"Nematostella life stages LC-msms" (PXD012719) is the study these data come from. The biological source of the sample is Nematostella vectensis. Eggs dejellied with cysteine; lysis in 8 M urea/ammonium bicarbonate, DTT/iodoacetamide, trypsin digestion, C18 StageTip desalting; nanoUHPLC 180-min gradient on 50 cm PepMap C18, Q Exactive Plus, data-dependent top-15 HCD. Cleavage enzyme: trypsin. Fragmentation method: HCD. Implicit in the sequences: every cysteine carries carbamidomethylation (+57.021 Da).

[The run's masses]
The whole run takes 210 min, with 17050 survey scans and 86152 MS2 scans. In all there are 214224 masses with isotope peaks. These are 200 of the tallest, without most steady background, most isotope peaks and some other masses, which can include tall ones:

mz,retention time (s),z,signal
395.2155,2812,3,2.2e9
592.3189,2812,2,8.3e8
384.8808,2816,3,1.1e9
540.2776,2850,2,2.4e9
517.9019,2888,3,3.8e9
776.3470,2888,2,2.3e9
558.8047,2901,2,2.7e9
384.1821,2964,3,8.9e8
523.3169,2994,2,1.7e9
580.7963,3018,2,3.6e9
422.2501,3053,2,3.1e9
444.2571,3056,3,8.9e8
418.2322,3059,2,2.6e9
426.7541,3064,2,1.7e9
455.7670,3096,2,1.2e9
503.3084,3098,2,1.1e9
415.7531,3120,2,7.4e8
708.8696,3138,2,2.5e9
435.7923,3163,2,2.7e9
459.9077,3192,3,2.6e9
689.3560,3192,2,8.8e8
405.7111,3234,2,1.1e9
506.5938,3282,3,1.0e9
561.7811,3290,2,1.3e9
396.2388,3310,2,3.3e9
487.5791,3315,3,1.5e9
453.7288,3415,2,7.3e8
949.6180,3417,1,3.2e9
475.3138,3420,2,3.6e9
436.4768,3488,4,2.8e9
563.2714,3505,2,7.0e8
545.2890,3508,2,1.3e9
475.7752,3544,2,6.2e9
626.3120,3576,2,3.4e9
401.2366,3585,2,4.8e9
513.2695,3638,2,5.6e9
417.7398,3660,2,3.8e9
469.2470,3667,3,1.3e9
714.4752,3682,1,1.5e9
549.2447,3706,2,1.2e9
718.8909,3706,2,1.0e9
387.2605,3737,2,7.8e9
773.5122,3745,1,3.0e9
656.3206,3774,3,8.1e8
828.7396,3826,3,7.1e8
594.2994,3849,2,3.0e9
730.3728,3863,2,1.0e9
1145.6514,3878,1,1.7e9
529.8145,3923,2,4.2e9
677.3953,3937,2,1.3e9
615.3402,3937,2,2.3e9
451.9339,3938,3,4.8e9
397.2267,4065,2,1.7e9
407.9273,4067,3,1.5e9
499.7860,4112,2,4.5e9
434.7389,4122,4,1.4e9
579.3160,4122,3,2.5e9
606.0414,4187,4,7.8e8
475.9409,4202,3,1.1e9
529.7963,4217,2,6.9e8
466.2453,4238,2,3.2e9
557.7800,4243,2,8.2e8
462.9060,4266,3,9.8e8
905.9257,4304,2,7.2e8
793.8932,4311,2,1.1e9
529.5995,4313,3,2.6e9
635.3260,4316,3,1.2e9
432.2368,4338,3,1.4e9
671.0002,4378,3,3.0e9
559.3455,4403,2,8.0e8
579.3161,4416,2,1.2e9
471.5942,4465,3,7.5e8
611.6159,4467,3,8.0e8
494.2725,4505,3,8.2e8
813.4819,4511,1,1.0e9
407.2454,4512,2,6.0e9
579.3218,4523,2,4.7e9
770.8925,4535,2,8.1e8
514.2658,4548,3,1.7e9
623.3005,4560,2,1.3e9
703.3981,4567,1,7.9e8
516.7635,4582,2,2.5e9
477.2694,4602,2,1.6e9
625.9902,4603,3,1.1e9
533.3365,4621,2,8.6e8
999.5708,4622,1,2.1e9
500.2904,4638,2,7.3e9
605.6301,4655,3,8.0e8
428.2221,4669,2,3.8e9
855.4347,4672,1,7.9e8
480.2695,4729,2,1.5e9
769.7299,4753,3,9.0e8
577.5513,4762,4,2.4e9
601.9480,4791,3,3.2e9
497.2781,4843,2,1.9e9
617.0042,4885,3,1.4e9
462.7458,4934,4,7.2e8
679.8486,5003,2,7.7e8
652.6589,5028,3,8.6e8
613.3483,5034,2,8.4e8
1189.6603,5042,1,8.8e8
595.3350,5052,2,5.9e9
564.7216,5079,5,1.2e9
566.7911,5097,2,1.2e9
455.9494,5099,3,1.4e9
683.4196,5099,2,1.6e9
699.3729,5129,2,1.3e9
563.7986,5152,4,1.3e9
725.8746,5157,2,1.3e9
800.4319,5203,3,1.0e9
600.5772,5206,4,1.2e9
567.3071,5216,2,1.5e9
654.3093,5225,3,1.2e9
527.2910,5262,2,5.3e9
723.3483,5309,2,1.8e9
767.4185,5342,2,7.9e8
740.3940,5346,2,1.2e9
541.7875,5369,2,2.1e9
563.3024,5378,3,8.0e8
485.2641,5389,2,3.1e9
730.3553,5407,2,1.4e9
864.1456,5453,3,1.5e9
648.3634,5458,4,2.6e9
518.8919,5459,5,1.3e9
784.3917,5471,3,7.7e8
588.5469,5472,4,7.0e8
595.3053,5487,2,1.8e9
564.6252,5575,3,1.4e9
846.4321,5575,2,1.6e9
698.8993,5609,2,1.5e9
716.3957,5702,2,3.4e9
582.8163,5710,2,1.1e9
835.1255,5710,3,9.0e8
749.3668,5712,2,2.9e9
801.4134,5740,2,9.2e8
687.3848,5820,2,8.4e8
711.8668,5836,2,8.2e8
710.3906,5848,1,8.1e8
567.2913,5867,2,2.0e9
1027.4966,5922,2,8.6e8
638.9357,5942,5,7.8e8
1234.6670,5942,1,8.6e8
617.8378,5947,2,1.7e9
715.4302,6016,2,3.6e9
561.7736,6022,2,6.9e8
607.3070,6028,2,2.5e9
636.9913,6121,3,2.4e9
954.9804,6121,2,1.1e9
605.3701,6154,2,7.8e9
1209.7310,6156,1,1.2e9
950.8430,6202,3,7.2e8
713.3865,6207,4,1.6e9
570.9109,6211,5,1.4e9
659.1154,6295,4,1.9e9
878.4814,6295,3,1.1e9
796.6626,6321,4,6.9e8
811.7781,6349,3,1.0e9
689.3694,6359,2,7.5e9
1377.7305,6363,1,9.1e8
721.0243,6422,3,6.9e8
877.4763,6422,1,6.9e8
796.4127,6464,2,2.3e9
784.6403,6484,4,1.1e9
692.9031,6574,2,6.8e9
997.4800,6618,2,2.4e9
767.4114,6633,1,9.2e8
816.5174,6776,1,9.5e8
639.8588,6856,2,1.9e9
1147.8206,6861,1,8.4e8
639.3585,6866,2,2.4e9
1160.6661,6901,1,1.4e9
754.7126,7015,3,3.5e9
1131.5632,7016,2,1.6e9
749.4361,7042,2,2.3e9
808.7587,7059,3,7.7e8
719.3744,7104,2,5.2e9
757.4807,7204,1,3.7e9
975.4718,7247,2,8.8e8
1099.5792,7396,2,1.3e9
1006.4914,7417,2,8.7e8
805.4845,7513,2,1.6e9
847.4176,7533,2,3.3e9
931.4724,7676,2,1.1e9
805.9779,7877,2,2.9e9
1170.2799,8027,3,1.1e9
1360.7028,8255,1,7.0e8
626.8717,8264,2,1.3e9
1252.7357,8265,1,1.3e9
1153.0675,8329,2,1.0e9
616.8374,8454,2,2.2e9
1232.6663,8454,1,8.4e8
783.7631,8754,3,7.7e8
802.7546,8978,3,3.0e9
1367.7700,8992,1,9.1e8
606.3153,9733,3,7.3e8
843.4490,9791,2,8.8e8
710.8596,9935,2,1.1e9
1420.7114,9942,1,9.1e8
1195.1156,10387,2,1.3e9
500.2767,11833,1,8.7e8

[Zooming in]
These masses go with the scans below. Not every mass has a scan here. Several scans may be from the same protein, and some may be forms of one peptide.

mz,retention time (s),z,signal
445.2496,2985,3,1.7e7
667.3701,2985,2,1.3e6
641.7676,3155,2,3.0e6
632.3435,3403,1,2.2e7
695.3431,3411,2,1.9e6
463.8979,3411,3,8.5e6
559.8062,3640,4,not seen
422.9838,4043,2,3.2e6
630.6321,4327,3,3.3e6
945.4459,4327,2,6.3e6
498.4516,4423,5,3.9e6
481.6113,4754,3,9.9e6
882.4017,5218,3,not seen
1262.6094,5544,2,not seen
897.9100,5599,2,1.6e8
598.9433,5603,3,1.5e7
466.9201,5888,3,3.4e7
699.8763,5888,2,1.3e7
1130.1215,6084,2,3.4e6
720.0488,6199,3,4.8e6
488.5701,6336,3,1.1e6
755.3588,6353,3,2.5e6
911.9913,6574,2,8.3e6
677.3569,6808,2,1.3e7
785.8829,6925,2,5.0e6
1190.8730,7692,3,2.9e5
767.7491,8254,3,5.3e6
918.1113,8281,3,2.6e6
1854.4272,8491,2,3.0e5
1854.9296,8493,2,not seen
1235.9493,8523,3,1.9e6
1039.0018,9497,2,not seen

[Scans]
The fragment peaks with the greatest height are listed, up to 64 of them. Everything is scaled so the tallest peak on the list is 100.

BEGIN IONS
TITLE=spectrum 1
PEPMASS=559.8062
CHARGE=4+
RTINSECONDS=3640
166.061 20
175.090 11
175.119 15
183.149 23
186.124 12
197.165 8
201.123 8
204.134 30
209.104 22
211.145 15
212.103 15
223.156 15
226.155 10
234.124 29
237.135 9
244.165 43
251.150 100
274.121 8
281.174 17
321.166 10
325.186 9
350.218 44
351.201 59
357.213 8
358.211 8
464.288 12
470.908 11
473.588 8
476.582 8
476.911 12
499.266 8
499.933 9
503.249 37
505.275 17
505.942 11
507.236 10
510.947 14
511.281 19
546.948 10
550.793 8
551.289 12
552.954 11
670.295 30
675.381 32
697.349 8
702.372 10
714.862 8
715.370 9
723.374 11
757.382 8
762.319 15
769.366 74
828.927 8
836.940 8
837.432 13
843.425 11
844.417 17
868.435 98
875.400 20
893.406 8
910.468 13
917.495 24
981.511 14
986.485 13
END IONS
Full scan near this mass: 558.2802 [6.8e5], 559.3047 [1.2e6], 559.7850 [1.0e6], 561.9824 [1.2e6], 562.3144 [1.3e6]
Possible identities:
1) KLDNKDQYKPNTLNPIFGK selected as M+3 (highly likely, 95%)
Source protein: C2 domain-containing protein (NEMVEDRAFT_v1g98802, A7RZG6)
Explained peaks: y2 204.134; y3 351.201; y4 464.288; y5^2+ 281.174; y6 675.381; y18^3+ 702.372; b3 357.213; b8^2+ 503.249; b12^2+ 723.374; b14^2+ 836.940; y2-H2O 186.124; b6-NH3 697.349; b12-NH3^2+ 714.862; b12-NH3^2+ isotope 715.370

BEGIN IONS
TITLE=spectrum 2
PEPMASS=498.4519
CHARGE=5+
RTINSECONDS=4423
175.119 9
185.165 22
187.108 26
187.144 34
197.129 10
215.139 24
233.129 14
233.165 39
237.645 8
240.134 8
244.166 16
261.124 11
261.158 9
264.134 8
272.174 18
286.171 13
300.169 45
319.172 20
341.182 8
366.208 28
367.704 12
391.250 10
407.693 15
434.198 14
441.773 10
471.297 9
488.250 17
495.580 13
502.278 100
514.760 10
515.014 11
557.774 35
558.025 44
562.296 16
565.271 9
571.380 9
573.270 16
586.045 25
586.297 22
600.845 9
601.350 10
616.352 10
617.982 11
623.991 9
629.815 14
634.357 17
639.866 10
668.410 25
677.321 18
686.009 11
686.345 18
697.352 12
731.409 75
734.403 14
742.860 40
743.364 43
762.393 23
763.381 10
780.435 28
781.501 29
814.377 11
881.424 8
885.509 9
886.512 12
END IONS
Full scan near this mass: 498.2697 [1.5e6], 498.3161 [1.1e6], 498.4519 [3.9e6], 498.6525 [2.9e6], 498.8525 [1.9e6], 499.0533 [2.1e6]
Possible identities:
1) FLGDWEKKPELSLMHDKDSGR (almost certain, 99%)
Source protein: C2 domain-containing protein (NEMVEDRAFT_v1g98802, A7RZG6)
Explained peaks: y1 175.119; y3 319.172; y4 434.198; y5 562.296; y6 677.321; y7 814.377; y7^2+ 407.693; y10^2+ 573.270; y11^2+ 629.815; y13^2+ 742.860; y13^3+ 495.580; y16^3+ 623.991; y17^3+ 686.009; y19^3+ 743.364; b2 261.158; b3-H2O 300.169; a2 233.165; y17^3+ isotope 686.345
Another precursor seems to contribute: TRPFPYPYLNPK, 3+, precursor 498.27. Ions: y2 244.166; b4 502.278; y5 634.357; y6 731.409; b6 762.393

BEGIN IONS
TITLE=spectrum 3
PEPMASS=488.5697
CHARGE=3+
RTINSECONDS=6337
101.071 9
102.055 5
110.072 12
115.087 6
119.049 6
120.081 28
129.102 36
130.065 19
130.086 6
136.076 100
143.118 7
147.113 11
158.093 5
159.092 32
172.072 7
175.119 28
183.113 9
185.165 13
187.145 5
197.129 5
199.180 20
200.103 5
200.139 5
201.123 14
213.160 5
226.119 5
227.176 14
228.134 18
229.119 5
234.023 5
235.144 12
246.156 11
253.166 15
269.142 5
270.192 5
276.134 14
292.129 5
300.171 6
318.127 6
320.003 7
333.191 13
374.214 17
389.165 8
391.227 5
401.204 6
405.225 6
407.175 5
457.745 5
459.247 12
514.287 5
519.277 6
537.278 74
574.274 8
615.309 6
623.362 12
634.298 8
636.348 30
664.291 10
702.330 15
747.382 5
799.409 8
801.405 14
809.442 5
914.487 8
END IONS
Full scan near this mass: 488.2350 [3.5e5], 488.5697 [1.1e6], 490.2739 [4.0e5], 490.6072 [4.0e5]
Possible identities:
1) FQMWAYVYQAR selected as M+1 (almost certain, 99%)
Source protein: C2 domain-containing protein (NEMVEDRAFT_v1g98802, A7RZG6)
Explained peaks: y1 175.119; y2 246.156; y3 374.214; y4 537.278; y4^2+ 269.142; y5 636.348; y6 799.409; b2 276.134; b3 407.175; b5 664.291; y1-NH3 158.093; b3-H2O 389.165; internal QA 200.103; internal YQ 292.129; internal MW 318.127; immonium Q 101.071; immonium F 120.081; immonium Y 136.076; immonium W 159.092

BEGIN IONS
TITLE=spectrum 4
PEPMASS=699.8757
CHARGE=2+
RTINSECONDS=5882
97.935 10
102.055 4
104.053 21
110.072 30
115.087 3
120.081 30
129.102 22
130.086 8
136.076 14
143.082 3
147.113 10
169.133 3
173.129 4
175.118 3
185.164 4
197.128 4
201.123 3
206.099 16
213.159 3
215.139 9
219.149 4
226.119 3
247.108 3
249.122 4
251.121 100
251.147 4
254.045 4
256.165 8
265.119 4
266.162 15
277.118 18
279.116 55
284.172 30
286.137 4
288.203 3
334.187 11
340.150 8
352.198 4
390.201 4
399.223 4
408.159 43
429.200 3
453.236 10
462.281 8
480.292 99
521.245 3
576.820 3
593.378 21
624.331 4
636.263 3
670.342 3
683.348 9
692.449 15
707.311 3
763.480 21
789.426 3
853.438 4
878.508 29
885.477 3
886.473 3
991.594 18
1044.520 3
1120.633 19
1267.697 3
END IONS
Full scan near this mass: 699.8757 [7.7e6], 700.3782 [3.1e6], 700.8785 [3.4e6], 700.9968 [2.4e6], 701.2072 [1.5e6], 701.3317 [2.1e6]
Possible identities:
1) MFELDAVIPVHK (almost certain, 99%)
Source protein: C2 domain-containing protein (NEMVEDRAFT_v1g98802, A7RZG6)
Explained peaks: y1 147.113; y2 284.172; y4 480.292; y5 593.378; y6 692.449; y7 763.480; y8 878.508; y9 991.594; y10 1120.633; y11 1267.697; b2 279.116; b3 408.159; b4 521.245; b5 636.263; b6 707.311; y1-H2O 129.102; y1-NH3 130.086; y2-H2O 266.162; y4-H2O 462.281; a2 251.121; internal PV-CO 169.133; internal VI-CO 185.164; internal PV 197.128; internal VI 213.159; internal FE-CO 249.122; internal FE 277.118; internal DAV 286.137; internal PVH 334.187; internal FEL 390.201; internal LDAV 399.223; internal ELDA 429.200; immonium E 102.055; immonium M 104.053; immonium H 110.072; immonium F 120.081

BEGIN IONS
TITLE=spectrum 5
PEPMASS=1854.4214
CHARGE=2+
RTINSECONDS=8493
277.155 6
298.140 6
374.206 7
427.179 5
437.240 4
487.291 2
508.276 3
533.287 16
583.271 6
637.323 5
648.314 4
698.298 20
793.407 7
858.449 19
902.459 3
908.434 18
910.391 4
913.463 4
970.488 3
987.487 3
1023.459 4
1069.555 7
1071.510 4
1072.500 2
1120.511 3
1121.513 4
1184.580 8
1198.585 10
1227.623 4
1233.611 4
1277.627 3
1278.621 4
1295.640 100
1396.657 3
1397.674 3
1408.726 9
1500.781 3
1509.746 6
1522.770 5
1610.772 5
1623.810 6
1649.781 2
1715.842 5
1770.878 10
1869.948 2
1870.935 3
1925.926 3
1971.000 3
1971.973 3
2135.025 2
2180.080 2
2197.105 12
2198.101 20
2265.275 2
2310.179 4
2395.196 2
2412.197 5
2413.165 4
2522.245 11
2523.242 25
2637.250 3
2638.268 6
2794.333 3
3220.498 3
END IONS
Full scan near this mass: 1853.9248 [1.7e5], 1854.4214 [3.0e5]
Possible identities:
1) IYPLPEAEGVDPDLPETVFTNLPPNEPIDCVVR selected as M+2 (highly likely, 95%)
2) IYPLPEAEGVDPDLPETVFTN(deam)LPPNEPIDCVVR selected as M+1 (less likely, 5%)
Either deamidation, or the instrument picked a heavier isotope.
Source protein: C2 domain-containing protein (NEMVEDRAFT_v1g98802, A7RZG6)
Explained peaks for the leading candidate: y4 533.287; y5 648.314; y7 858.449; y8 987.487; y10 1198.585; y11 1295.640; y12 1408.726; y13 1522.770; y14 1623.810; y15 1770.878; y16 1869.948; y17 1971.000; y19 2197.105; y20 2310.179; y22 2522.245; b2 277.155; b3 374.206; b4 487.291; b8 913.463; b9 970.488; b10 1069.555; b11 1184.580; b13 1396.657; b14 1509.746; y11-H2O 1277.627; y11-NH3 1278.621; y19-NH3 2180.080; internal PEA 298.140; internal PEAE 427.179; internal PLPE 437.240; internal PLPEA 508.276; internal PEAEGV 583.271; internal PLPEAE 637.323; y19 isotope 2198.101; y22 isotope 2523.242

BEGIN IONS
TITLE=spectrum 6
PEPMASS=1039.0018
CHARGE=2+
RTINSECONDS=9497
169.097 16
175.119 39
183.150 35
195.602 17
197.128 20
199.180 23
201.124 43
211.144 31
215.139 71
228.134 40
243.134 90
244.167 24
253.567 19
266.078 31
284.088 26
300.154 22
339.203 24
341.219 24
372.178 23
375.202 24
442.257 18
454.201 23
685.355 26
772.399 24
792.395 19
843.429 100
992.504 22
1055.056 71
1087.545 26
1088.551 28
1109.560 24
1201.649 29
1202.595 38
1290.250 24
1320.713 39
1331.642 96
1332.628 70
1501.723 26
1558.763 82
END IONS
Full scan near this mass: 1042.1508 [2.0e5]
Possible identities:
1) IEEFGGLEDMIASFSLYR (almost certain, 99%)
Source protein: C2 domain-containing protein (NEMVEDRAFT_v1g98802, A7RZG6)
Explained peaks: y1 175.119; y5 685.355; y6 772.399; y7 843.429; y9 1087.545; y10 1202.595; y11 1331.642; y13 1501.723; y14 1558.763; b2 243.134; b3 372.178; a2 215.139; internal SL 201.124; internal GGL 228.134; internal GLE 300.154; internal FGGL 375.202; y9 isotope 1088.551

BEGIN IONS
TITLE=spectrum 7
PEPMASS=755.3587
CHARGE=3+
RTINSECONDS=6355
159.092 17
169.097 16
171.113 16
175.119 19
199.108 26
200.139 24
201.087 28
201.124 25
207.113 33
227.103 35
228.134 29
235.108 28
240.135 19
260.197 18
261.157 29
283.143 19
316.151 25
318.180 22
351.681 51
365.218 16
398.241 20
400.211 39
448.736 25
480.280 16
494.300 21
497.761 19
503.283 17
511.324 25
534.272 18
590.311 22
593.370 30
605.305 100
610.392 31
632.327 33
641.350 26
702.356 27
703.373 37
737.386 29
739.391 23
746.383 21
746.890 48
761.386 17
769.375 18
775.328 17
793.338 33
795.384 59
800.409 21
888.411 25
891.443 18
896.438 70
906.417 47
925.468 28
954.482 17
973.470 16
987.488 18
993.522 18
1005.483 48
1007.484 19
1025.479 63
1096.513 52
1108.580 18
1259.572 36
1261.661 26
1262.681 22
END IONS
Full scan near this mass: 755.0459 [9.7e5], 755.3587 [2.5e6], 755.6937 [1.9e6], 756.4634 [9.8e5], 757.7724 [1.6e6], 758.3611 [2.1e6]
Possible identities:
1) EKSEGDFIVYAETYENEIK (almost certain, 99%)
Source protein: C2 domain-containing protein (NEMVEDRAFT_v1g98802, A7RZG6)
Explained peaks: y2 260.197; y4 503.283; y5 632.327; y6 795.384; y7 896.438; y8 1025.479; y9 1096.513; y10 1259.572; b7 793.338; b8 906.417; b9 1005.483; y8-H2O 1007.484; b2-H2O 240.135; b7-H2O 775.328; b8-H2O 888.411; b9-H2O 987.488

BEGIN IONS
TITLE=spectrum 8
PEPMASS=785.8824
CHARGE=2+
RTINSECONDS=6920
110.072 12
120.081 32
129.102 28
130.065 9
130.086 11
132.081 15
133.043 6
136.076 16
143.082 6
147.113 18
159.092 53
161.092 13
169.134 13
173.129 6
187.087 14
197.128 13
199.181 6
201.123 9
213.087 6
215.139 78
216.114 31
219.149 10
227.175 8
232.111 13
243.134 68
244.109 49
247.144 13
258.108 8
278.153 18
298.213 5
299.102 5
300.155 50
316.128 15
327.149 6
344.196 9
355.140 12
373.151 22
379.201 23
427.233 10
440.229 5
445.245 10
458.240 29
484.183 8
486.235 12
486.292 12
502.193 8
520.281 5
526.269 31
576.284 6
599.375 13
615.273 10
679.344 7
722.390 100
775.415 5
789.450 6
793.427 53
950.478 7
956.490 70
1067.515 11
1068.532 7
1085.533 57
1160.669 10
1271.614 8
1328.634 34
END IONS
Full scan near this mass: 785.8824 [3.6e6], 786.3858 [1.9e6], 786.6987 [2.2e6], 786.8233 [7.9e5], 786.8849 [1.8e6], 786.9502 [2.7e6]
Possible identities:
1) LEGWEYAPVFTMK (almost certain, 99%)
Source protein: C2 domain-containing protein (NEMVEDRAFT_v1g98802, A7RZG6)
Explained peaks: y1 147.113; y2 278.153; y3 379.201; y4 526.269; y6 722.390; y7 793.427; y8 956.490; y9 1085.533; y10 1271.614; y11 1328.634; b2 243.134; b3 300.155; b4 486.235; b5 615.273; y1-H2O 129.102; y1-NH3 130.086; y7-H2O 775.415; y9-H2O 1067.515; a2 215.139; a4 458.240; internal PV-CO 169.134; internal PV 197.128; internal GW-CO 216.114; internal VF-CO 219.149; internal GW 244.109; internal VF 247.144; internal WE 316.128; internal PVF 344.196; internal EGW-H2O 355.140; internal EGW 373.151; internal PVFT 445.245; internal EGWE 502.193; internal PVFTM 576.284; immonium F 120.081; immonium Y 136.076; immonium W 159.092

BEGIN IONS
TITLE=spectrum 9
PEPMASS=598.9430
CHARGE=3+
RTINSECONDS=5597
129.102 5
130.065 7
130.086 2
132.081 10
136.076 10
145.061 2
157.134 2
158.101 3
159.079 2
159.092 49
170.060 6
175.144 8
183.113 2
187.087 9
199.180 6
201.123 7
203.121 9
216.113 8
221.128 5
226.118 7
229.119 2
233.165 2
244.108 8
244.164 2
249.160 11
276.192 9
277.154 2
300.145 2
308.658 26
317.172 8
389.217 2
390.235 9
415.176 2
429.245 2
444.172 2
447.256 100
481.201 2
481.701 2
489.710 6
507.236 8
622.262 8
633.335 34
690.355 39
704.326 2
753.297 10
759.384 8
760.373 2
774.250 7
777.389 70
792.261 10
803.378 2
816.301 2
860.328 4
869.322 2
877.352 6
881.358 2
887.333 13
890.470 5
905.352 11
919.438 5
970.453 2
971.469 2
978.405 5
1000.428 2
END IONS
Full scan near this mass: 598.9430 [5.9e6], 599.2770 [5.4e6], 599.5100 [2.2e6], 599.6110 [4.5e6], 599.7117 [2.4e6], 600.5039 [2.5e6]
Possible identities:
1) IFQAEDIPQMDSGMGR (highly likely, 90%)
Source protein: C2 domain-containing protein (NEMVEDRAFT_v1g98802, A7RZG6)
Explained peaks: y5 507.236; y6 622.262; y7 753.297; y8 881.358; y9 978.405; y9^2+ 489.710; b3 389.217; b6 704.326; y9-NH3^2+ 481.201; a2 233.165; y9-NH3^2+ isotope 481.701

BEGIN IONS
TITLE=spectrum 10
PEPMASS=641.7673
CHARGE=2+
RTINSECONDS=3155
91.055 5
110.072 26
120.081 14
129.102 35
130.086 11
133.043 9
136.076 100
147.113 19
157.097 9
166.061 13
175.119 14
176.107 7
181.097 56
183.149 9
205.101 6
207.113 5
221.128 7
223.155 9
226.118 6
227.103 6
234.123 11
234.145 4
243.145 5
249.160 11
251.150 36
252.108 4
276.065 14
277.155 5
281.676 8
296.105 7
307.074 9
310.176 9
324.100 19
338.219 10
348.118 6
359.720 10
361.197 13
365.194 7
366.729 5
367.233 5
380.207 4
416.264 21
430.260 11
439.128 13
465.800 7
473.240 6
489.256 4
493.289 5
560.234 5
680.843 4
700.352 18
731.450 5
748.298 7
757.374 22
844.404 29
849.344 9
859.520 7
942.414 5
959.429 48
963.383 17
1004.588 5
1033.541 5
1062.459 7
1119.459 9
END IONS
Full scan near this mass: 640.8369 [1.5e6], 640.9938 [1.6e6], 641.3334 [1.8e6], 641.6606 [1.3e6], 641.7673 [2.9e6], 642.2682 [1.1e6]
Possible identities:
1) YCDSGPNQWR (almost certain, 99%)
Source protein: C2 domain-containing protein (NEMVEDRAFT_v1g98802, A7RZG6)
Explained peaks: y1 175.119; y2 361.197; y3 489.256; y5 700.352; y6 757.374; y7 844.404; y8 959.429; y9 1119.459; y9^2+ 560.234; b2 324.100; b3 439.128; a2 296.105; immonium C(cam) 133.043; immonium Y 136.076

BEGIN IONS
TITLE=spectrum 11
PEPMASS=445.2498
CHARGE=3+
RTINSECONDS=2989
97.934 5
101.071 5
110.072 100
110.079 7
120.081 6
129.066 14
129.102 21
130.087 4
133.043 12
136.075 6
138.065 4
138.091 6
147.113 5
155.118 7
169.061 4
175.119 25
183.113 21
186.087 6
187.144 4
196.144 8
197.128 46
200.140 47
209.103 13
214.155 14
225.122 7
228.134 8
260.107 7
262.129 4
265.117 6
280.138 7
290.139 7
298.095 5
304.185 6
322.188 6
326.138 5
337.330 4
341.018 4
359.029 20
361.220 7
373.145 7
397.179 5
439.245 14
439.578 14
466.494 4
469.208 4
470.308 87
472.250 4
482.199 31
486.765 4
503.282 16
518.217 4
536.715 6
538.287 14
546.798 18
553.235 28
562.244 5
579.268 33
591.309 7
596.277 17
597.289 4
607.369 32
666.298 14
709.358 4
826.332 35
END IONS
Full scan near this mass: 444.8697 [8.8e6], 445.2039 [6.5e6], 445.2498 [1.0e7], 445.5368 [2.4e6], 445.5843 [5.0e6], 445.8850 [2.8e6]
Possible identities:
1) QLSGNNIHPVVR (highly likely, 90%)
Source protein: C2 domain-containing protein (NEMVEDRAFT_v1g98802, A7RZG6)
Explained peaks: y1 175.119; y4 470.308; y5 607.369; y5^2+ 304.185; y9^2+ 503.282; y10^2+ 546.798; y10-NH3^2+ 538.287; b2-NH3 225.122; b6-H2O 596.277; b7-H2O 709.358; a1 101.071; a2 214.155; precursor-H2O^3+ 439.245; precursor-NH3^3+ 439.578; internal PV 197.128; internal NI-CO 200.140; internal NI 228.134; internal SGNN 373.145; immonium H 110.072

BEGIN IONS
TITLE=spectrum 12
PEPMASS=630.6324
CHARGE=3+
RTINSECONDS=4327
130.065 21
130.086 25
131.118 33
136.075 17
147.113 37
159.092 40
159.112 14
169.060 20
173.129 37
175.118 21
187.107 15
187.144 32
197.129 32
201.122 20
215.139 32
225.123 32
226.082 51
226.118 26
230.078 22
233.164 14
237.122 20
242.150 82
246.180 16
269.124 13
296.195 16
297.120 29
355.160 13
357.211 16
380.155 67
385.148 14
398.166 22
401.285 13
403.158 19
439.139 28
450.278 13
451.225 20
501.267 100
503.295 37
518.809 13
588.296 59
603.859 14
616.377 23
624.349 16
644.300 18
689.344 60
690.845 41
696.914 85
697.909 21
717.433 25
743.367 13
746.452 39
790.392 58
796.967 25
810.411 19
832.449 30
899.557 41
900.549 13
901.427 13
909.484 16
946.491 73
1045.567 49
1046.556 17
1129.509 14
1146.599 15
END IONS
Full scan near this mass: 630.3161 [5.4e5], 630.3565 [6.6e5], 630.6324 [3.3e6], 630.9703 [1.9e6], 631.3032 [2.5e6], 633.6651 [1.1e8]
Possible identities:
1) IQWTDVGGDQTTSPQEK (almost certain, 99%)
Source protein: C2 domain-containing protein (NEMVEDRAFT_v1g98802, A7RZG6)
Explained peaks: y1 147.113; y4 501.267; y5 588.296; y6 689.344; y7 790.392; b2 242.150; b5 644.300; b6 743.367; y1-NH3 130.086; y8-NH3 901.427; y11-H2O 1129.509; b2-NH3 225.123; internal GGD 230.078; internal PQE 355.160; internal WTD-H2O 385.148; internal WTD 403.158; immonium W 159.092

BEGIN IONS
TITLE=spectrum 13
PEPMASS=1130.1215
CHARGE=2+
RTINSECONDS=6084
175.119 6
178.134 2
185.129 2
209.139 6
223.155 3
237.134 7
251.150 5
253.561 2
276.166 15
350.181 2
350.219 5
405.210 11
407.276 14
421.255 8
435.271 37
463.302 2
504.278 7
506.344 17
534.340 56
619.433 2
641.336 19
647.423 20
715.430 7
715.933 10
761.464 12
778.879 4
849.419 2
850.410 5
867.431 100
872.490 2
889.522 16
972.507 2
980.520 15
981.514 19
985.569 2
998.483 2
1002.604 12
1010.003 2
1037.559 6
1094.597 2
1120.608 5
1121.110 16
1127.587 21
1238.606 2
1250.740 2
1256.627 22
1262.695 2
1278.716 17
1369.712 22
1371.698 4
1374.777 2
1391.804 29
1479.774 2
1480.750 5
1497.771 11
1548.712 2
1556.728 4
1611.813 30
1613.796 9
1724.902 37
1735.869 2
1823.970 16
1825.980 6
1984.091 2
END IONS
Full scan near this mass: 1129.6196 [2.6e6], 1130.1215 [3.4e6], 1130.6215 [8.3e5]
Possible identities:
1) LALHVLNQLEFIPEHVETR selected as M+1 (almost certain, 99%)
Source protein: C2 domain-containing protein (NEMVEDRAFT_v1g98802, A7RZG6)
Explained peaks: y1 175.119; y2 276.166; y3 405.210; y4 504.278; y5 641.336; y7 867.431; y8 980.520; y9 1127.587; y10 1256.627; y11 1369.712; y12 1497.771; y13 1611.813; y14 1724.902; y15 1823.970; y17^2+ 1037.559; b2 185.129; b4 435.271; b5 534.340; b6 647.423; b7 761.464; b8 889.522; b9 1002.604; b11 1278.716; b12 1391.804; y7-H2O 849.419; y7-NH3 850.410; y10-H2O 1238.606; y12-NH3 1480.750; y16-NH3^2+ 972.507; b12-NH3 1374.777; a4 407.276; a5 506.344; a6 619.433; precursor-H2O^2+ 1120.608; precursor-NH3^2+ 1121.110; internal HV-CO 209.139; internal LH-CO 223.155; internal HV 237.134; internal LH 251.150; internal LHV 350.219; internal ALHV 421.255; internal LHVL 463.302

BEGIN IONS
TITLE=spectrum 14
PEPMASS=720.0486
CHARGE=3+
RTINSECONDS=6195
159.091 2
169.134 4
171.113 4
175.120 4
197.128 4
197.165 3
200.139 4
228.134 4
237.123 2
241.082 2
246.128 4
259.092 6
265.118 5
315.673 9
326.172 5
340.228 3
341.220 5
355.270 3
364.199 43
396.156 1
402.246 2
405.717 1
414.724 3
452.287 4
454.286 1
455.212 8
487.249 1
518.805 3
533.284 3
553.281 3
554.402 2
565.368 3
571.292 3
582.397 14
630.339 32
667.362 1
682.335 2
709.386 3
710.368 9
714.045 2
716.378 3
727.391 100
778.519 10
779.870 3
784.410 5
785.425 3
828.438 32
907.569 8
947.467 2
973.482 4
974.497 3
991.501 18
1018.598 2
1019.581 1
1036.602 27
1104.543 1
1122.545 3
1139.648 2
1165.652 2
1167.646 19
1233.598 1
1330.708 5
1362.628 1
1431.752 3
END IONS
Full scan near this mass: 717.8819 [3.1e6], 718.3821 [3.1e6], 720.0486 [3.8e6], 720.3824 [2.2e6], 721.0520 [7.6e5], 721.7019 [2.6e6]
Possible identities:
1) KIINLPVEEMYTPPMNIR (almost certain, 99%)
Source protein: C2 domain-containing protein (NEMVEDRAFT_v1g98802, A7RZG6)
Explained peaks: y1 175.120; y3 402.246; y4 533.284; y5 630.339; y5^2+ 315.673; y6 727.391; y6^2+ 364.199; y7 828.438; y7^2+ 414.724; y8 991.501; y9 1122.545; b3 355.270; b5 582.397; b6^2+ 340.228; b7 778.519; b8 907.569; b8^2+ 454.286; b9 1036.602; b9^2+ 518.805; b10 1167.646; b11 1330.708; b12 1431.752; b12^2+ 716.378; y6-NH3 710.368; y7-H2O^2+ 405.717; y8-H2O^2+ 487.249; y11-H2O 1362.628; y13-H2O^2+ 779.870; b3-H2O^2+ 169.134; b4-NH3 452.287; b5-NH3 565.368; b9-H2O 1018.598; b9-NH3 1019.581; a5 554.402; a10 1139.648; precursor-H2O^3+ 714.045; internal PV 197.128; internal IN-CO 200.139; internal IN 228.134; internal YT-CO 237.123; internal EE-H2O 241.082; internal EE 259.092; internal YT 265.118; internal PVE 326.172; internal IIN 341.220; internal MYT 396.156; internal PVEE 455.212; internal PPMNI 553.281

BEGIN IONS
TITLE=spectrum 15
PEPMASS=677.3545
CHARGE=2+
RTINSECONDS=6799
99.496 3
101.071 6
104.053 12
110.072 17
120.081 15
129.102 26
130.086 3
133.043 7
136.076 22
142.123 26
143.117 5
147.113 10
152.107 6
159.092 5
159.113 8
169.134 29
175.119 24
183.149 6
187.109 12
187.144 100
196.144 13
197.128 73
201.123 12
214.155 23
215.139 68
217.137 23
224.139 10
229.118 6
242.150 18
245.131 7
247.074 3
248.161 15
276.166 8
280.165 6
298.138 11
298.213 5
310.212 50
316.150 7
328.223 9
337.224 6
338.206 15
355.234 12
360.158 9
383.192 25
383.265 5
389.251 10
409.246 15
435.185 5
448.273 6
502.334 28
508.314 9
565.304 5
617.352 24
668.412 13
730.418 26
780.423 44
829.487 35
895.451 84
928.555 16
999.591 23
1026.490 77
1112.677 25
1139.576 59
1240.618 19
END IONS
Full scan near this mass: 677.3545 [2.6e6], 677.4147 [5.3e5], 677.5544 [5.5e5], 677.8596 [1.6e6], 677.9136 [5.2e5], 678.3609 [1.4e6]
Possible identities:
1) ITLMDYDLLTR (almost certain, 99%)
Source protein: C2 domain-containing protein (NEMVEDRAFT_v1g98802, A7RZG6)
Explained peaks: y1 175.119; y2 276.166; y3 389.251; y4 502.334; y6 780.423; y7 895.451; y8 1026.490; y9 1139.576; y10 1240.618; b2 215.139; b3 328.223; b2-H2O 197.128; b3-H2O 310.212; a2 187.144; internal DL-CO 201.123; internal LM-CO 217.137; internal DL 229.118; internal LM 245.131; internal MD 247.074; internal LMD 360.158; immonium M 104.053; immonium Y 136.076

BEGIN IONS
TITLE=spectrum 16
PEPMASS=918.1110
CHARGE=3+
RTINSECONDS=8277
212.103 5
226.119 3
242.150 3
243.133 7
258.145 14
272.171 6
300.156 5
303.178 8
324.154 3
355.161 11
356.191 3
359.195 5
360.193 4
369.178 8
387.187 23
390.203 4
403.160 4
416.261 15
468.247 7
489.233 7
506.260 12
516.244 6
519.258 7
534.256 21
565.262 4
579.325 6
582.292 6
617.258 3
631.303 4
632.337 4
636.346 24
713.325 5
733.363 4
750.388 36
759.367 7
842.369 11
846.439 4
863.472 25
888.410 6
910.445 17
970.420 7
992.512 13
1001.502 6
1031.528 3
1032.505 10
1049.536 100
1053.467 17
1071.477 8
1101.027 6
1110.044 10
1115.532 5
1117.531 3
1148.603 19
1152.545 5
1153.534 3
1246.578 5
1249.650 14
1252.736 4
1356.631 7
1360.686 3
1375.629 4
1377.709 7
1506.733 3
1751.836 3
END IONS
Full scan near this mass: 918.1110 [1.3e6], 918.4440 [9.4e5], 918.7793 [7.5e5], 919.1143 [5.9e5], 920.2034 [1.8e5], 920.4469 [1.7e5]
Possible identities:
1) SALDFPGAEINMEQTVGELNGYLQR (almost certain, 99%)
Source protein: C2 domain-containing protein (NEMVEDRAFT_v1g98802, A7RZG6)
Explained peaks: y2 303.178; y3 416.261; y4 579.325; y5 636.346; y6 750.388; y7 863.472; y8 992.512; y9 1049.536; y10 1148.603; y11 1249.650; y12 1377.709; y15 1751.836; y20^2+ 1110.044; b4 387.187; b5 534.256; b6 631.303; b8 759.367; b9 888.410; b10 1001.502; b11 1115.532; b12 1246.578; b13 1375.629; y6-NH3 733.363; y7-NH3 846.439; y9-H2O 1031.528; y9-NH3 1032.505; y12-NH3 1360.686; y20-H2O^2+ 1101.027; b4-H2O 369.178; b5-H2O 516.244; a4 359.195; a5 506.260; internal PGA 226.119; internal LQ 242.150; internal EI 243.133; internal TVG 258.145; internal ALD 300.156; internal PGAE 355.161; internal PGAEI 468.247; internal PGAEIN 582.292

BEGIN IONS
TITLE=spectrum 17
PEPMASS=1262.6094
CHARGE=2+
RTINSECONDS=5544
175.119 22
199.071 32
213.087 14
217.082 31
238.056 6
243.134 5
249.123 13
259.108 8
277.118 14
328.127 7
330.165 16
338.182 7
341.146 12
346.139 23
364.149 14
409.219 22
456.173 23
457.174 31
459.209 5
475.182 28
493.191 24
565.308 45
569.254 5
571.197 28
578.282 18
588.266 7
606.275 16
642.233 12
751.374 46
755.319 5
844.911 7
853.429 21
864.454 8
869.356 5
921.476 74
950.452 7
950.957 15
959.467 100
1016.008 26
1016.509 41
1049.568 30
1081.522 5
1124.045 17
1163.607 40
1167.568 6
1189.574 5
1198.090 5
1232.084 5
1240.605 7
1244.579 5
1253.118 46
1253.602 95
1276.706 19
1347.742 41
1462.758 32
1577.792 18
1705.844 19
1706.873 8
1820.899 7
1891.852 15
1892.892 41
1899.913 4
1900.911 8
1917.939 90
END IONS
Possible identities:
1) EFSELPDQDDALNKGIGEGVAYR selected as M+1 (almost certain, 99%)
Source protein: C2 domain-containing protein (NEMVEDRAFT_v1g98802, A7RZG6)
Explained peaks: y1 175.119; y2 338.182; y3 409.219; y5 565.308; y7 751.374; y8 864.454; y9 921.476; y10 1049.568; y11 1163.607; y12 1276.706; y13 1347.742; y14 1462.758; y15 1577.792; y16 1705.844; y16^2+ 853.429; y18 1917.939; y18^2+ 959.467; y19^2+ 1016.008; y21^2+ 1124.045; b2 277.118; b3 364.149; b4 493.191; b5 606.275; y16-NH3^2+ 844.911; y18-H2O 1899.913; y18-NH3 1900.911; y18-H2O^2+ 950.452; y18-NH3^2+ 950.957; b2-H2O 259.108; b3-H2O 346.139; b4-H2O 475.182; b5-H2O 588.266; a2 249.123; a5 578.282; precursor-NH3^2+ 1253.602; internal SE-H2O 199.071; internal PD 213.087; internal SE 217.082; internal EL 243.134; internal SEL 330.165; internal PDQ 341.146; internal PDQD 456.173; internal PDQDD 571.197; internal PDQDDA 642.233; y19^2+ isotope 1016.509

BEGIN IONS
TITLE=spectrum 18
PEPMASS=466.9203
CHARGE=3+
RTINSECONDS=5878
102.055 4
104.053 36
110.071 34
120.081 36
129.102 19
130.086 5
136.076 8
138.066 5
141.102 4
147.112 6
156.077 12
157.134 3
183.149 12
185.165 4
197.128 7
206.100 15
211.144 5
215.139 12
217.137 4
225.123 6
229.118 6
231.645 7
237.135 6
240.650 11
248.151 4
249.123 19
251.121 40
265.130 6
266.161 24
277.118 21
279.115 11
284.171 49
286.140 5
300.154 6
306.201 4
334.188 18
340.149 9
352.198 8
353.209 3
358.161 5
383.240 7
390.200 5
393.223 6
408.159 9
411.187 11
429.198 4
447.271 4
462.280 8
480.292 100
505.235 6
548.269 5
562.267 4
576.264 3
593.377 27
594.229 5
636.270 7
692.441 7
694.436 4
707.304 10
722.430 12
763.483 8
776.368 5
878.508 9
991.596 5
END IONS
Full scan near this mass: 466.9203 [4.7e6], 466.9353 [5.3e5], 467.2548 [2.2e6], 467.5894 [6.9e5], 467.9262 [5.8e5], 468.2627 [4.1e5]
Same neutral mass as scan 4, at another charge and at about the same time. The peaks in common include scan 4's y1, y2, y4, y5, y6, y7, y8 and y9.
Possible identities:
1) MFELDAVIPVHK (almost certain, 99%)
Source protein: C2 domain-containing protein (NEMVEDRAFT_v1g98802, A7RZG6)
Explained peaks: y1 147.112; y2 284.171; y3 383.240; y4 480.292; y4^2+ 240.650; y5 593.377; y6 692.441; y7 763.483; y8 878.508; y9 991.596; b2 279.115; b3 408.159; b5 636.270; b6 707.304; y1-H2O 129.102; y1-NH3 130.086; y2-H2O 266.161; y4-H2O 462.280; a2 251.121; internal IP-CO 183.149; internal PV 197.128; internal IP 211.144; internal LD 229.118; internal VH 237.135; internal FE-CO 249.123; internal FE 277.118; internal DAV 286.140; internal LDA 300.154; internal PVH 334.188; internal ELD-H2O 340.149; internal ELD 358.161; internal FEL 390.200; internal ELDA 429.198; internal IPVH 447.271; immonium E 102.055; immonium M 104.053; immonium H 110.071; immonium F 120.081

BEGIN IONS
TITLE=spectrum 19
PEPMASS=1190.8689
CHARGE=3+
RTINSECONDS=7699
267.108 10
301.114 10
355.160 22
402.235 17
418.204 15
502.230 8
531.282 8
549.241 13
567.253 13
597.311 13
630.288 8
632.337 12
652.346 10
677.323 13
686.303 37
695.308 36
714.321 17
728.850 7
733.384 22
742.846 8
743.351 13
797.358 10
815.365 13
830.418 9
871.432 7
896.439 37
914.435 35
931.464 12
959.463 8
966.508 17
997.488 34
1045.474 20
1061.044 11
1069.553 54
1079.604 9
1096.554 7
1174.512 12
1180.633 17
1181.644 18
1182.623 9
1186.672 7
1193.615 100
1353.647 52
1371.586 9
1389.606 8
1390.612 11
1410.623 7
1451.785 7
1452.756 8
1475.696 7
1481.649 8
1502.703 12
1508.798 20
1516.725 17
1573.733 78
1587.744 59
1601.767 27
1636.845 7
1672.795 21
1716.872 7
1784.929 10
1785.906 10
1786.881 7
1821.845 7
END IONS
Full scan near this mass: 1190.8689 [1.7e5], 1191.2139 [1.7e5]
Possible identities:
1) NGEYVDLFQQHSIQ(deam)GWWACYQEGIEEPTGK (less likely, 30%)
2) NGEYVDLFQ(deam)QHSIQGWWACYQEGIEEPTGK (less likely, 25%)
3) NGEYVDLFQQ(deam)HSIQGWWACYQEGIEEPTGK (less likely, 25%)
4) none of these (less likely, 20%)
Positional isomers that this scan does not fully resolve.
Source protein: C2 domain-containing protein (NEMVEDRAFT_v1g98802, A7RZG6), if the peptide is right
Explained peaks for the leading candidate: y4 402.235; y5 531.282; y8 830.418; y9 959.463; y12 1410.623; y13 1481.649; y23^2+ 1390.612; b3 301.114; b17^2+ 1045.474

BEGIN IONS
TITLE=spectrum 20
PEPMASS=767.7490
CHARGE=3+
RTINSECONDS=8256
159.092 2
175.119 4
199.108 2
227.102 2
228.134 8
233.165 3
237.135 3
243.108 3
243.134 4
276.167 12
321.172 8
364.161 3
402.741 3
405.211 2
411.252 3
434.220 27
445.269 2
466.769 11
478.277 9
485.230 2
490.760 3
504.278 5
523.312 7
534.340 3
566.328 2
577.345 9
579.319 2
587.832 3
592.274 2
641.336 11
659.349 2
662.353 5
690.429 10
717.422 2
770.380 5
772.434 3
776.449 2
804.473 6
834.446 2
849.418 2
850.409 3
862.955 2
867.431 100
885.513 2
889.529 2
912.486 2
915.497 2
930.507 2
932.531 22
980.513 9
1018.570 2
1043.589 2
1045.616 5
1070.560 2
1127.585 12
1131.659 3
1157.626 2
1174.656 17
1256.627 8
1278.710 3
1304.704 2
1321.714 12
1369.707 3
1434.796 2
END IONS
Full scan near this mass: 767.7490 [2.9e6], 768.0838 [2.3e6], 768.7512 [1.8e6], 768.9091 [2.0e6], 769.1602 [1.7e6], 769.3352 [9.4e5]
Possible identities:
1) (carb)-LALHVLNQLEFIPEHVETR (highly likely, 85%)
2) none of these (less likely, 15%)
Source protein: C2 domain-containing protein (NEMVEDRAFT_v1g98802, A7RZG6)
Explained peaks: y1 175.119; y2 276.167; y3 405.211; y4 504.278; y5 641.336; y5^2+ 321.172; y6 770.380; y7 867.431; y7^2+ 434.220; y8 980.513; y8^2+ 490.760; y9 1127.585; y10 1256.627; y11 1369.707; y14^2+ 862.955; y15^2+ 912.486; b2 228.134; b4 478.277; b5 577.345; b6 690.429; b7 804.473; b7^2+ 402.741; b8 932.531; b8^2+ 466.769; b9 1045.616; b9^2+ 523.312; b10 1174.656; b10^2+ 587.832; b11 1321.714; y7-H2O 849.418; y7-NH3 850.409; b8-NH3 915.497; b10-NH3 1157.626; b10-NH3^2+ 579.319; b11-NH3 1304.704; internal PE-CO 199.108; internal PE 227.102; internal HV 237.135; internal NQ 243.108; internal LE 243.134; internal PEH 364.161; internal PEHVE 592.274

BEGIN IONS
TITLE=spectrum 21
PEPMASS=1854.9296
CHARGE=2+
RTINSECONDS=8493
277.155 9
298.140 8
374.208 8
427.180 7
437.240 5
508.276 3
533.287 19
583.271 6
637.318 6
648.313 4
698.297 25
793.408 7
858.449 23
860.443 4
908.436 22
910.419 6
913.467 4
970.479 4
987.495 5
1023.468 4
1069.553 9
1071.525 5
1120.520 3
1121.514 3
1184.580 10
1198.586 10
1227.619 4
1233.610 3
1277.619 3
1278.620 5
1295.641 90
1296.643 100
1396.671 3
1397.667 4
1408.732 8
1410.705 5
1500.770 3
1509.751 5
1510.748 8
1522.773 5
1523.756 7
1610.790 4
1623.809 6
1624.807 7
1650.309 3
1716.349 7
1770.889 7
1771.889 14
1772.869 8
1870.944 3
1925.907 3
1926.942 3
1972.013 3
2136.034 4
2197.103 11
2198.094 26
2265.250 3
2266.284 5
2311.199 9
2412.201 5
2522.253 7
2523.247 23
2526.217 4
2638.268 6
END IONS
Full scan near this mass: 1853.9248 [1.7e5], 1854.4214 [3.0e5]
Possible identities:
1) IYPLPEAEGVDPDLPETVFTN(deam)LPPNEPIDCVVR selected as M+2 (highly likely, 90%)
Source protein: C2 domain-containing protein (NEMVEDRAFT_v1g98802, A7RZG6)
Explained peaks: y4 533.287; y5 648.313; y7 858.449; y8 987.495; y10 1198.586; y11 1295.641; y12 1408.732; y13 1523.756; y14 1624.807; y15 1771.889; y16 1870.944; y17 1972.013; y19 2198.094; y20 2311.199; y22 2523.247; y23 2638.268; y25^2+ 1397.667; y29^2+ 1610.790; b2 277.155; b3 374.208; b8 913.467; b9 970.479; b10 1069.553; b11 1184.580; b13 1396.671; b14 1509.751; b22 2412.201; y11-H2O 1277.619; y11-NH3 1278.620; internal PEA 298.140; internal PEAE 427.180; internal PLPE 437.240; internal PLPEA 508.276; internal PEAEGV 583.271; internal PLPEAE 637.318; y11 isotope 1296.643; b14 isotope 1510.748

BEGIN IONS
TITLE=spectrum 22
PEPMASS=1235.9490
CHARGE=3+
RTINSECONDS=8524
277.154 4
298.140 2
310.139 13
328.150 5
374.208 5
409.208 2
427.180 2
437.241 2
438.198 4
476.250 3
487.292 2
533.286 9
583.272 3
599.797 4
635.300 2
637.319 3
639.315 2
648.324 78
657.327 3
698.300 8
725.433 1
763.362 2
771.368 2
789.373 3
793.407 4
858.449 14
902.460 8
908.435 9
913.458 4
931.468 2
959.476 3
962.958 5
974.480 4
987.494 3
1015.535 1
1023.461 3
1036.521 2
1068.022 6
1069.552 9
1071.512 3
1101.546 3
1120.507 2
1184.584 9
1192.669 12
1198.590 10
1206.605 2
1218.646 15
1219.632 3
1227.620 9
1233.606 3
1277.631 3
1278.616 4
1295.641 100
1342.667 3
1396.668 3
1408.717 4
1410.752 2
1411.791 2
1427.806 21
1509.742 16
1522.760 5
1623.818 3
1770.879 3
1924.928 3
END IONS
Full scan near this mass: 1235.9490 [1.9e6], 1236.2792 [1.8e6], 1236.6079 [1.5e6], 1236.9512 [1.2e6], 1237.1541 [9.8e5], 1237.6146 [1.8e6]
Possible identities:
1) IYPLPEAEGVDPDLPETVFTNLPPNEPIDCVVR (almost certain, 98%)
Source protein: C2 domain-containing protein (NEMVEDRAFT_v1g98802, A7RZG6)
Explained peaks: y4 533.286; y7 858.449; y8 987.494; y9 1101.546; y10 1198.590; y10^2+ 599.797; y11 1295.641; y12 1408.717; y13 1522.760; y14 1623.818; y15 1770.879; b2 277.154; b3 374.208; b4 487.292; b8 913.458; b10 1069.552; b11 1184.584; b13 1396.668; b14 1509.742; y11-H2O 1277.631; y11-NH3 1278.616; y11-H2O^2+ 639.315; internal PEA 298.140; internal PET-H2O 310.139; internal PET 328.150; internal PEAE 427.180; internal PLPE 437.241; internal PPNE 438.198; internal FTNL 476.250; internal PEAEGV 583.272; internal PLPEAE 637.319

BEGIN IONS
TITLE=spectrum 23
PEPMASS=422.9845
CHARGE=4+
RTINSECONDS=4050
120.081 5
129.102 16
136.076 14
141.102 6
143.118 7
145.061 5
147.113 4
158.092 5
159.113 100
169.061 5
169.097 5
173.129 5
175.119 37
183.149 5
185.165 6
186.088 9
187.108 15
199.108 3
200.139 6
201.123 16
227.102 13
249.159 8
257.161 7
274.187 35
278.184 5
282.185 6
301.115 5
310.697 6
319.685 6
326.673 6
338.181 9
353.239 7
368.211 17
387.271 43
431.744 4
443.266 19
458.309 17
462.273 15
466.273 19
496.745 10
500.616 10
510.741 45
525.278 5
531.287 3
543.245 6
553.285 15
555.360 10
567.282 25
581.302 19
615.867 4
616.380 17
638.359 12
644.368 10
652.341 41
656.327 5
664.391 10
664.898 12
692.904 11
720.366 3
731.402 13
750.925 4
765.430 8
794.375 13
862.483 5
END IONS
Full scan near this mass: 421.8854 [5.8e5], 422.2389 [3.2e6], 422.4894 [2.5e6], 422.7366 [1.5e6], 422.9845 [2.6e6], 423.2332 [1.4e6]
Possible identities:
1) GQDLKDHPEIPALVR selected as M+1 (almost certain, 99%)
Source protein: C2 domain-containing protein (NEMVEDRAFT_v1g98802, A7RZG6)
Explained peaks: y1 175.119; y2 274.187; y3 387.271; y4 458.309; y5 555.360; y5^2+ 278.184; b2 186.088; b3 301.115; b7 794.375; b9^2+ 510.741; b10^2+ 567.282; y2-NH3 257.161; b2-NH3 169.061; a2 158.092

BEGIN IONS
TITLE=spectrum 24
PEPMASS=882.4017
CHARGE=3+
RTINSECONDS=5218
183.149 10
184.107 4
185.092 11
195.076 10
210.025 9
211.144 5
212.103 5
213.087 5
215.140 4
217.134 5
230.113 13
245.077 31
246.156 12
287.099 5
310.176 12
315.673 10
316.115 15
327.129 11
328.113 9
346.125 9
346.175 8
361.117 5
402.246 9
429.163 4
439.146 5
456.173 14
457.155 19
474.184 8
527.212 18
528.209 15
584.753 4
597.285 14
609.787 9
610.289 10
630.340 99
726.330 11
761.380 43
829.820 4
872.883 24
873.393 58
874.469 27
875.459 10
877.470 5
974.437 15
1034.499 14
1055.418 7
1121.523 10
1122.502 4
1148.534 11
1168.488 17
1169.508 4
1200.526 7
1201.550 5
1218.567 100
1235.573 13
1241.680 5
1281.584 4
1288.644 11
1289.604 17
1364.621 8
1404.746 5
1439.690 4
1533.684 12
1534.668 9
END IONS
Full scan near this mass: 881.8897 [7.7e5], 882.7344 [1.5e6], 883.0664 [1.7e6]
Possible identities:
1) LPPKEEDEDDIESNCLMPMGVAR (almost certain, 99%)
Source protein: C2 domain-containing protein (NEMVEDRAFT_v1g98802, A7RZG6)
Explained peaks: y2 246.156; y4 402.246; y6 630.340; y6^2+ 315.673; y7 761.380; y8 874.469; y9 1034.499; y10 1148.534; y11 1235.573; y12 1364.621; y20^2+ 1169.508; b2 211.144; b10 1168.488; b10^2+ 584.753; b11 1281.584; b21^2+ 1200.526; a2 183.149; internal ED 245.077
Another precursor seems to contribute: QTDEAPFTFEGTEYK, 2+, precursor 881.89. Ions: b2 230.113; y2 310.176; b4 474.184; y5 597.285; y6 726.330; y9 1121.523; y10 1218.567; y11 1289.604; y13 1533.684

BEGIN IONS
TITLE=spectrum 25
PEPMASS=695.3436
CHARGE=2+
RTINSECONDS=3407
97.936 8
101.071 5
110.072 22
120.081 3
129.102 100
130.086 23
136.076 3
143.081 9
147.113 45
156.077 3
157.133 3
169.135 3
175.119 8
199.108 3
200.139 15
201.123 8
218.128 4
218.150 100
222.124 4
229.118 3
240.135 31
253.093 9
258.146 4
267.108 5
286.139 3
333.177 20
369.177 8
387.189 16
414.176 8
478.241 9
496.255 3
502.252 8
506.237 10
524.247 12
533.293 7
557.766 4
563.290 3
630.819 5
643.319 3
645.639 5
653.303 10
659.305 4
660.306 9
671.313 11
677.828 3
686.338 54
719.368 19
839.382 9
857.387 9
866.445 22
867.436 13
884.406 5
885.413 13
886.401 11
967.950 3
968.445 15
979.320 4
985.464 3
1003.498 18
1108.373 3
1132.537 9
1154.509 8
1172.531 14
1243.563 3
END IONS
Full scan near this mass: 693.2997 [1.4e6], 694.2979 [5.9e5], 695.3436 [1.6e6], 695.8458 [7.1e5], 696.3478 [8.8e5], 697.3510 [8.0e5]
Possible identities:
1) EKEHFWSLDAK (almost certain, 99%)
Source protein: C2 domain-containing protein (NEMVEDRAFT_v1g98802, A7RZG6)
Explained peaks: y1 147.113; y2 218.150; y3 333.177; y5 533.293; y6 719.368; y7 866.445; y8 1003.498; y8^2+ 502.252; y9 1132.537; y10^2+ 630.819; b2 258.146; b3 387.189; b4 524.247; b5 671.313; b6 857.387; b9 1172.531; b10 1243.563; y1-H2O 129.102; y1-NH3 130.086; y2-H2O 200.139; y2-NH3 201.123; y9-H2O^2+ 557.766; b2-H2O 240.135; b3-H2O 369.177; b4-H2O 506.237; b5-H2O 653.303; b6-H2O 839.382; b9-H2O 1154.509; a5 643.319; precursor-H2O^2+ 686.338; internal LD 229.118; internal EH 267.108; internal EHF 414.176; immonium H 110.072; immonium F 120.081

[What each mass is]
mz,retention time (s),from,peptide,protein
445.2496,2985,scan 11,QLSGNNIHPVVR,C2 domain-containing protein (A7RZG6)
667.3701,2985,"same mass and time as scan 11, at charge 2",QLSGNNIHPVVR,C2 domain-containing protein (A7RZG6)
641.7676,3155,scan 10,YCDSGPNQWR,C2 domain-containing protein (A7RZG6)
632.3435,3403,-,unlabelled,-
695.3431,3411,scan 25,EKEHFWSLDAK,C2 domain-containing protein (A7RZG6)
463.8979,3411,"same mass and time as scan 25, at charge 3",EKEHFWSLDAK,C2 domain-containing protein (A7RZG6)
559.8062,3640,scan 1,KLDNKDQYKPNTLNPIFGK selected as M+3,C2 domain-containing protein (A7RZG6)
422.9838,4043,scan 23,GQDLKDHPEIPALVR selected as M+1,C2 domain-containing protein (A7RZG6)
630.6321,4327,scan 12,IQWTDVGGDQTTSPQEK,C2 domain-containing protein (A7RZG6)
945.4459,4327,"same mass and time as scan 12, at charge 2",IQWTDVGGDQTTSPQEK,C2 domain-containing protein (A7RZG6)
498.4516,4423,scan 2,FLGDWEKKPELSLMHDKDSGR,C2 domain-containing protein (A7RZG6)
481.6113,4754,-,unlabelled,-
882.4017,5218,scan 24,LPPKEEDEDDIESNCLMPMGVAR,C2 domain-containing protein (A7RZG6)
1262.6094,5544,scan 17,EFSELPDQDDALNKGIGEGVAYR selected as M+1,C2 domain-containing protein (A7RZG6)
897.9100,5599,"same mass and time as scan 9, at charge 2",IFQAEDIPQMDSGMGR,C2 domain-containing protein (A7RZG6)
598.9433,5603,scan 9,IFQAEDIPQMDSGMGR,C2 domain-containing protein (A7RZG6)
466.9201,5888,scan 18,MFELDAVIPVHK,C2 domain-containing protein (A7RZG6)
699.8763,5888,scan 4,MFELDAVIPVHK,C2 domain-containing protein (A7RZG6)
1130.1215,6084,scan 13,LALHVLNQLEFIPEHVETR selected as M+1,C2 domain-containing protein (A7RZG6)
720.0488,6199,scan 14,KIINLPVEEMYTPPMNIR,C2 domain-containing protein (A7RZG6)
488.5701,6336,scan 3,FQMWAYVYQAR selected as M+1,C2 domain-containing protein (A7RZG6)
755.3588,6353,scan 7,EKSEGDFIVYAETYENEIK,C2 domain-containing protein (A7RZG6)
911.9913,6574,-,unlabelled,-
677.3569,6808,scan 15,ITLMDYDLLTR,C2 domain-containing protein (A7RZG6)
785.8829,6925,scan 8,LEGWEYAPVFTMK,C2 domain-containing protein (A7RZG6)
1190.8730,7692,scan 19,NGEYVDLFQQHSIQ(deam)GWWACYQEGIEEPTGK (only a guess),"C2 domain-containing protein (A7RZG6), if the peptide is right"
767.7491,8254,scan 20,(carb)-LALHVLNQLEFIPEHVETR,C2 domain-containing protein (A7RZG6)
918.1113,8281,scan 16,SALDFPGAEINMEQTVGELNGYLQR,C2 domain-containing protein (A7RZG6)
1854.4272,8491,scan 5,IYPLPEAEGVDPDLPETVFTNLPPNEPIDCVVR selected as M+2,C2 domain-containing protein (A7RZG6)
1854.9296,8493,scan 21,IYPLPEAEGVDPDLPETVFTN(deam)LPPNEPIDCVVR selected as M+2,C2 domain-containing protein (A7RZG6)
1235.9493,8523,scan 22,IYPLPEAEGVDPDLPETVFTNLPPNEPIDCVVR,C2 domain-containing protein (A7RZG6)
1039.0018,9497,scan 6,IEEFGGLEDMIASFSLYR,C2 domain-containing protein (A7RZG6)

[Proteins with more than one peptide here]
- Scans 1, 2, 3, 4, 5, 6, 7, 8, 9, 10, 11, 12, 13, 14, 15, 16, 17, 18, 20, 21, 22, 23, 24 and 25: 20 peptides of C2 domain-containing protein (NEMVEDRAFT_v1g98802, A7RZG6). These scans cover residues 22-33, 141-163, 172-187, 311-333, 542-566, 630-644, 662-680, 717-737, 762-778, 852-864, 932-942, 1175-1192, 1288-1305, 1331-1363, 1393-1423, 1427-1437, 1466-1475, 1538-1556 and 1676-1686 of its 1854 residues. Scan 19 may belong here too.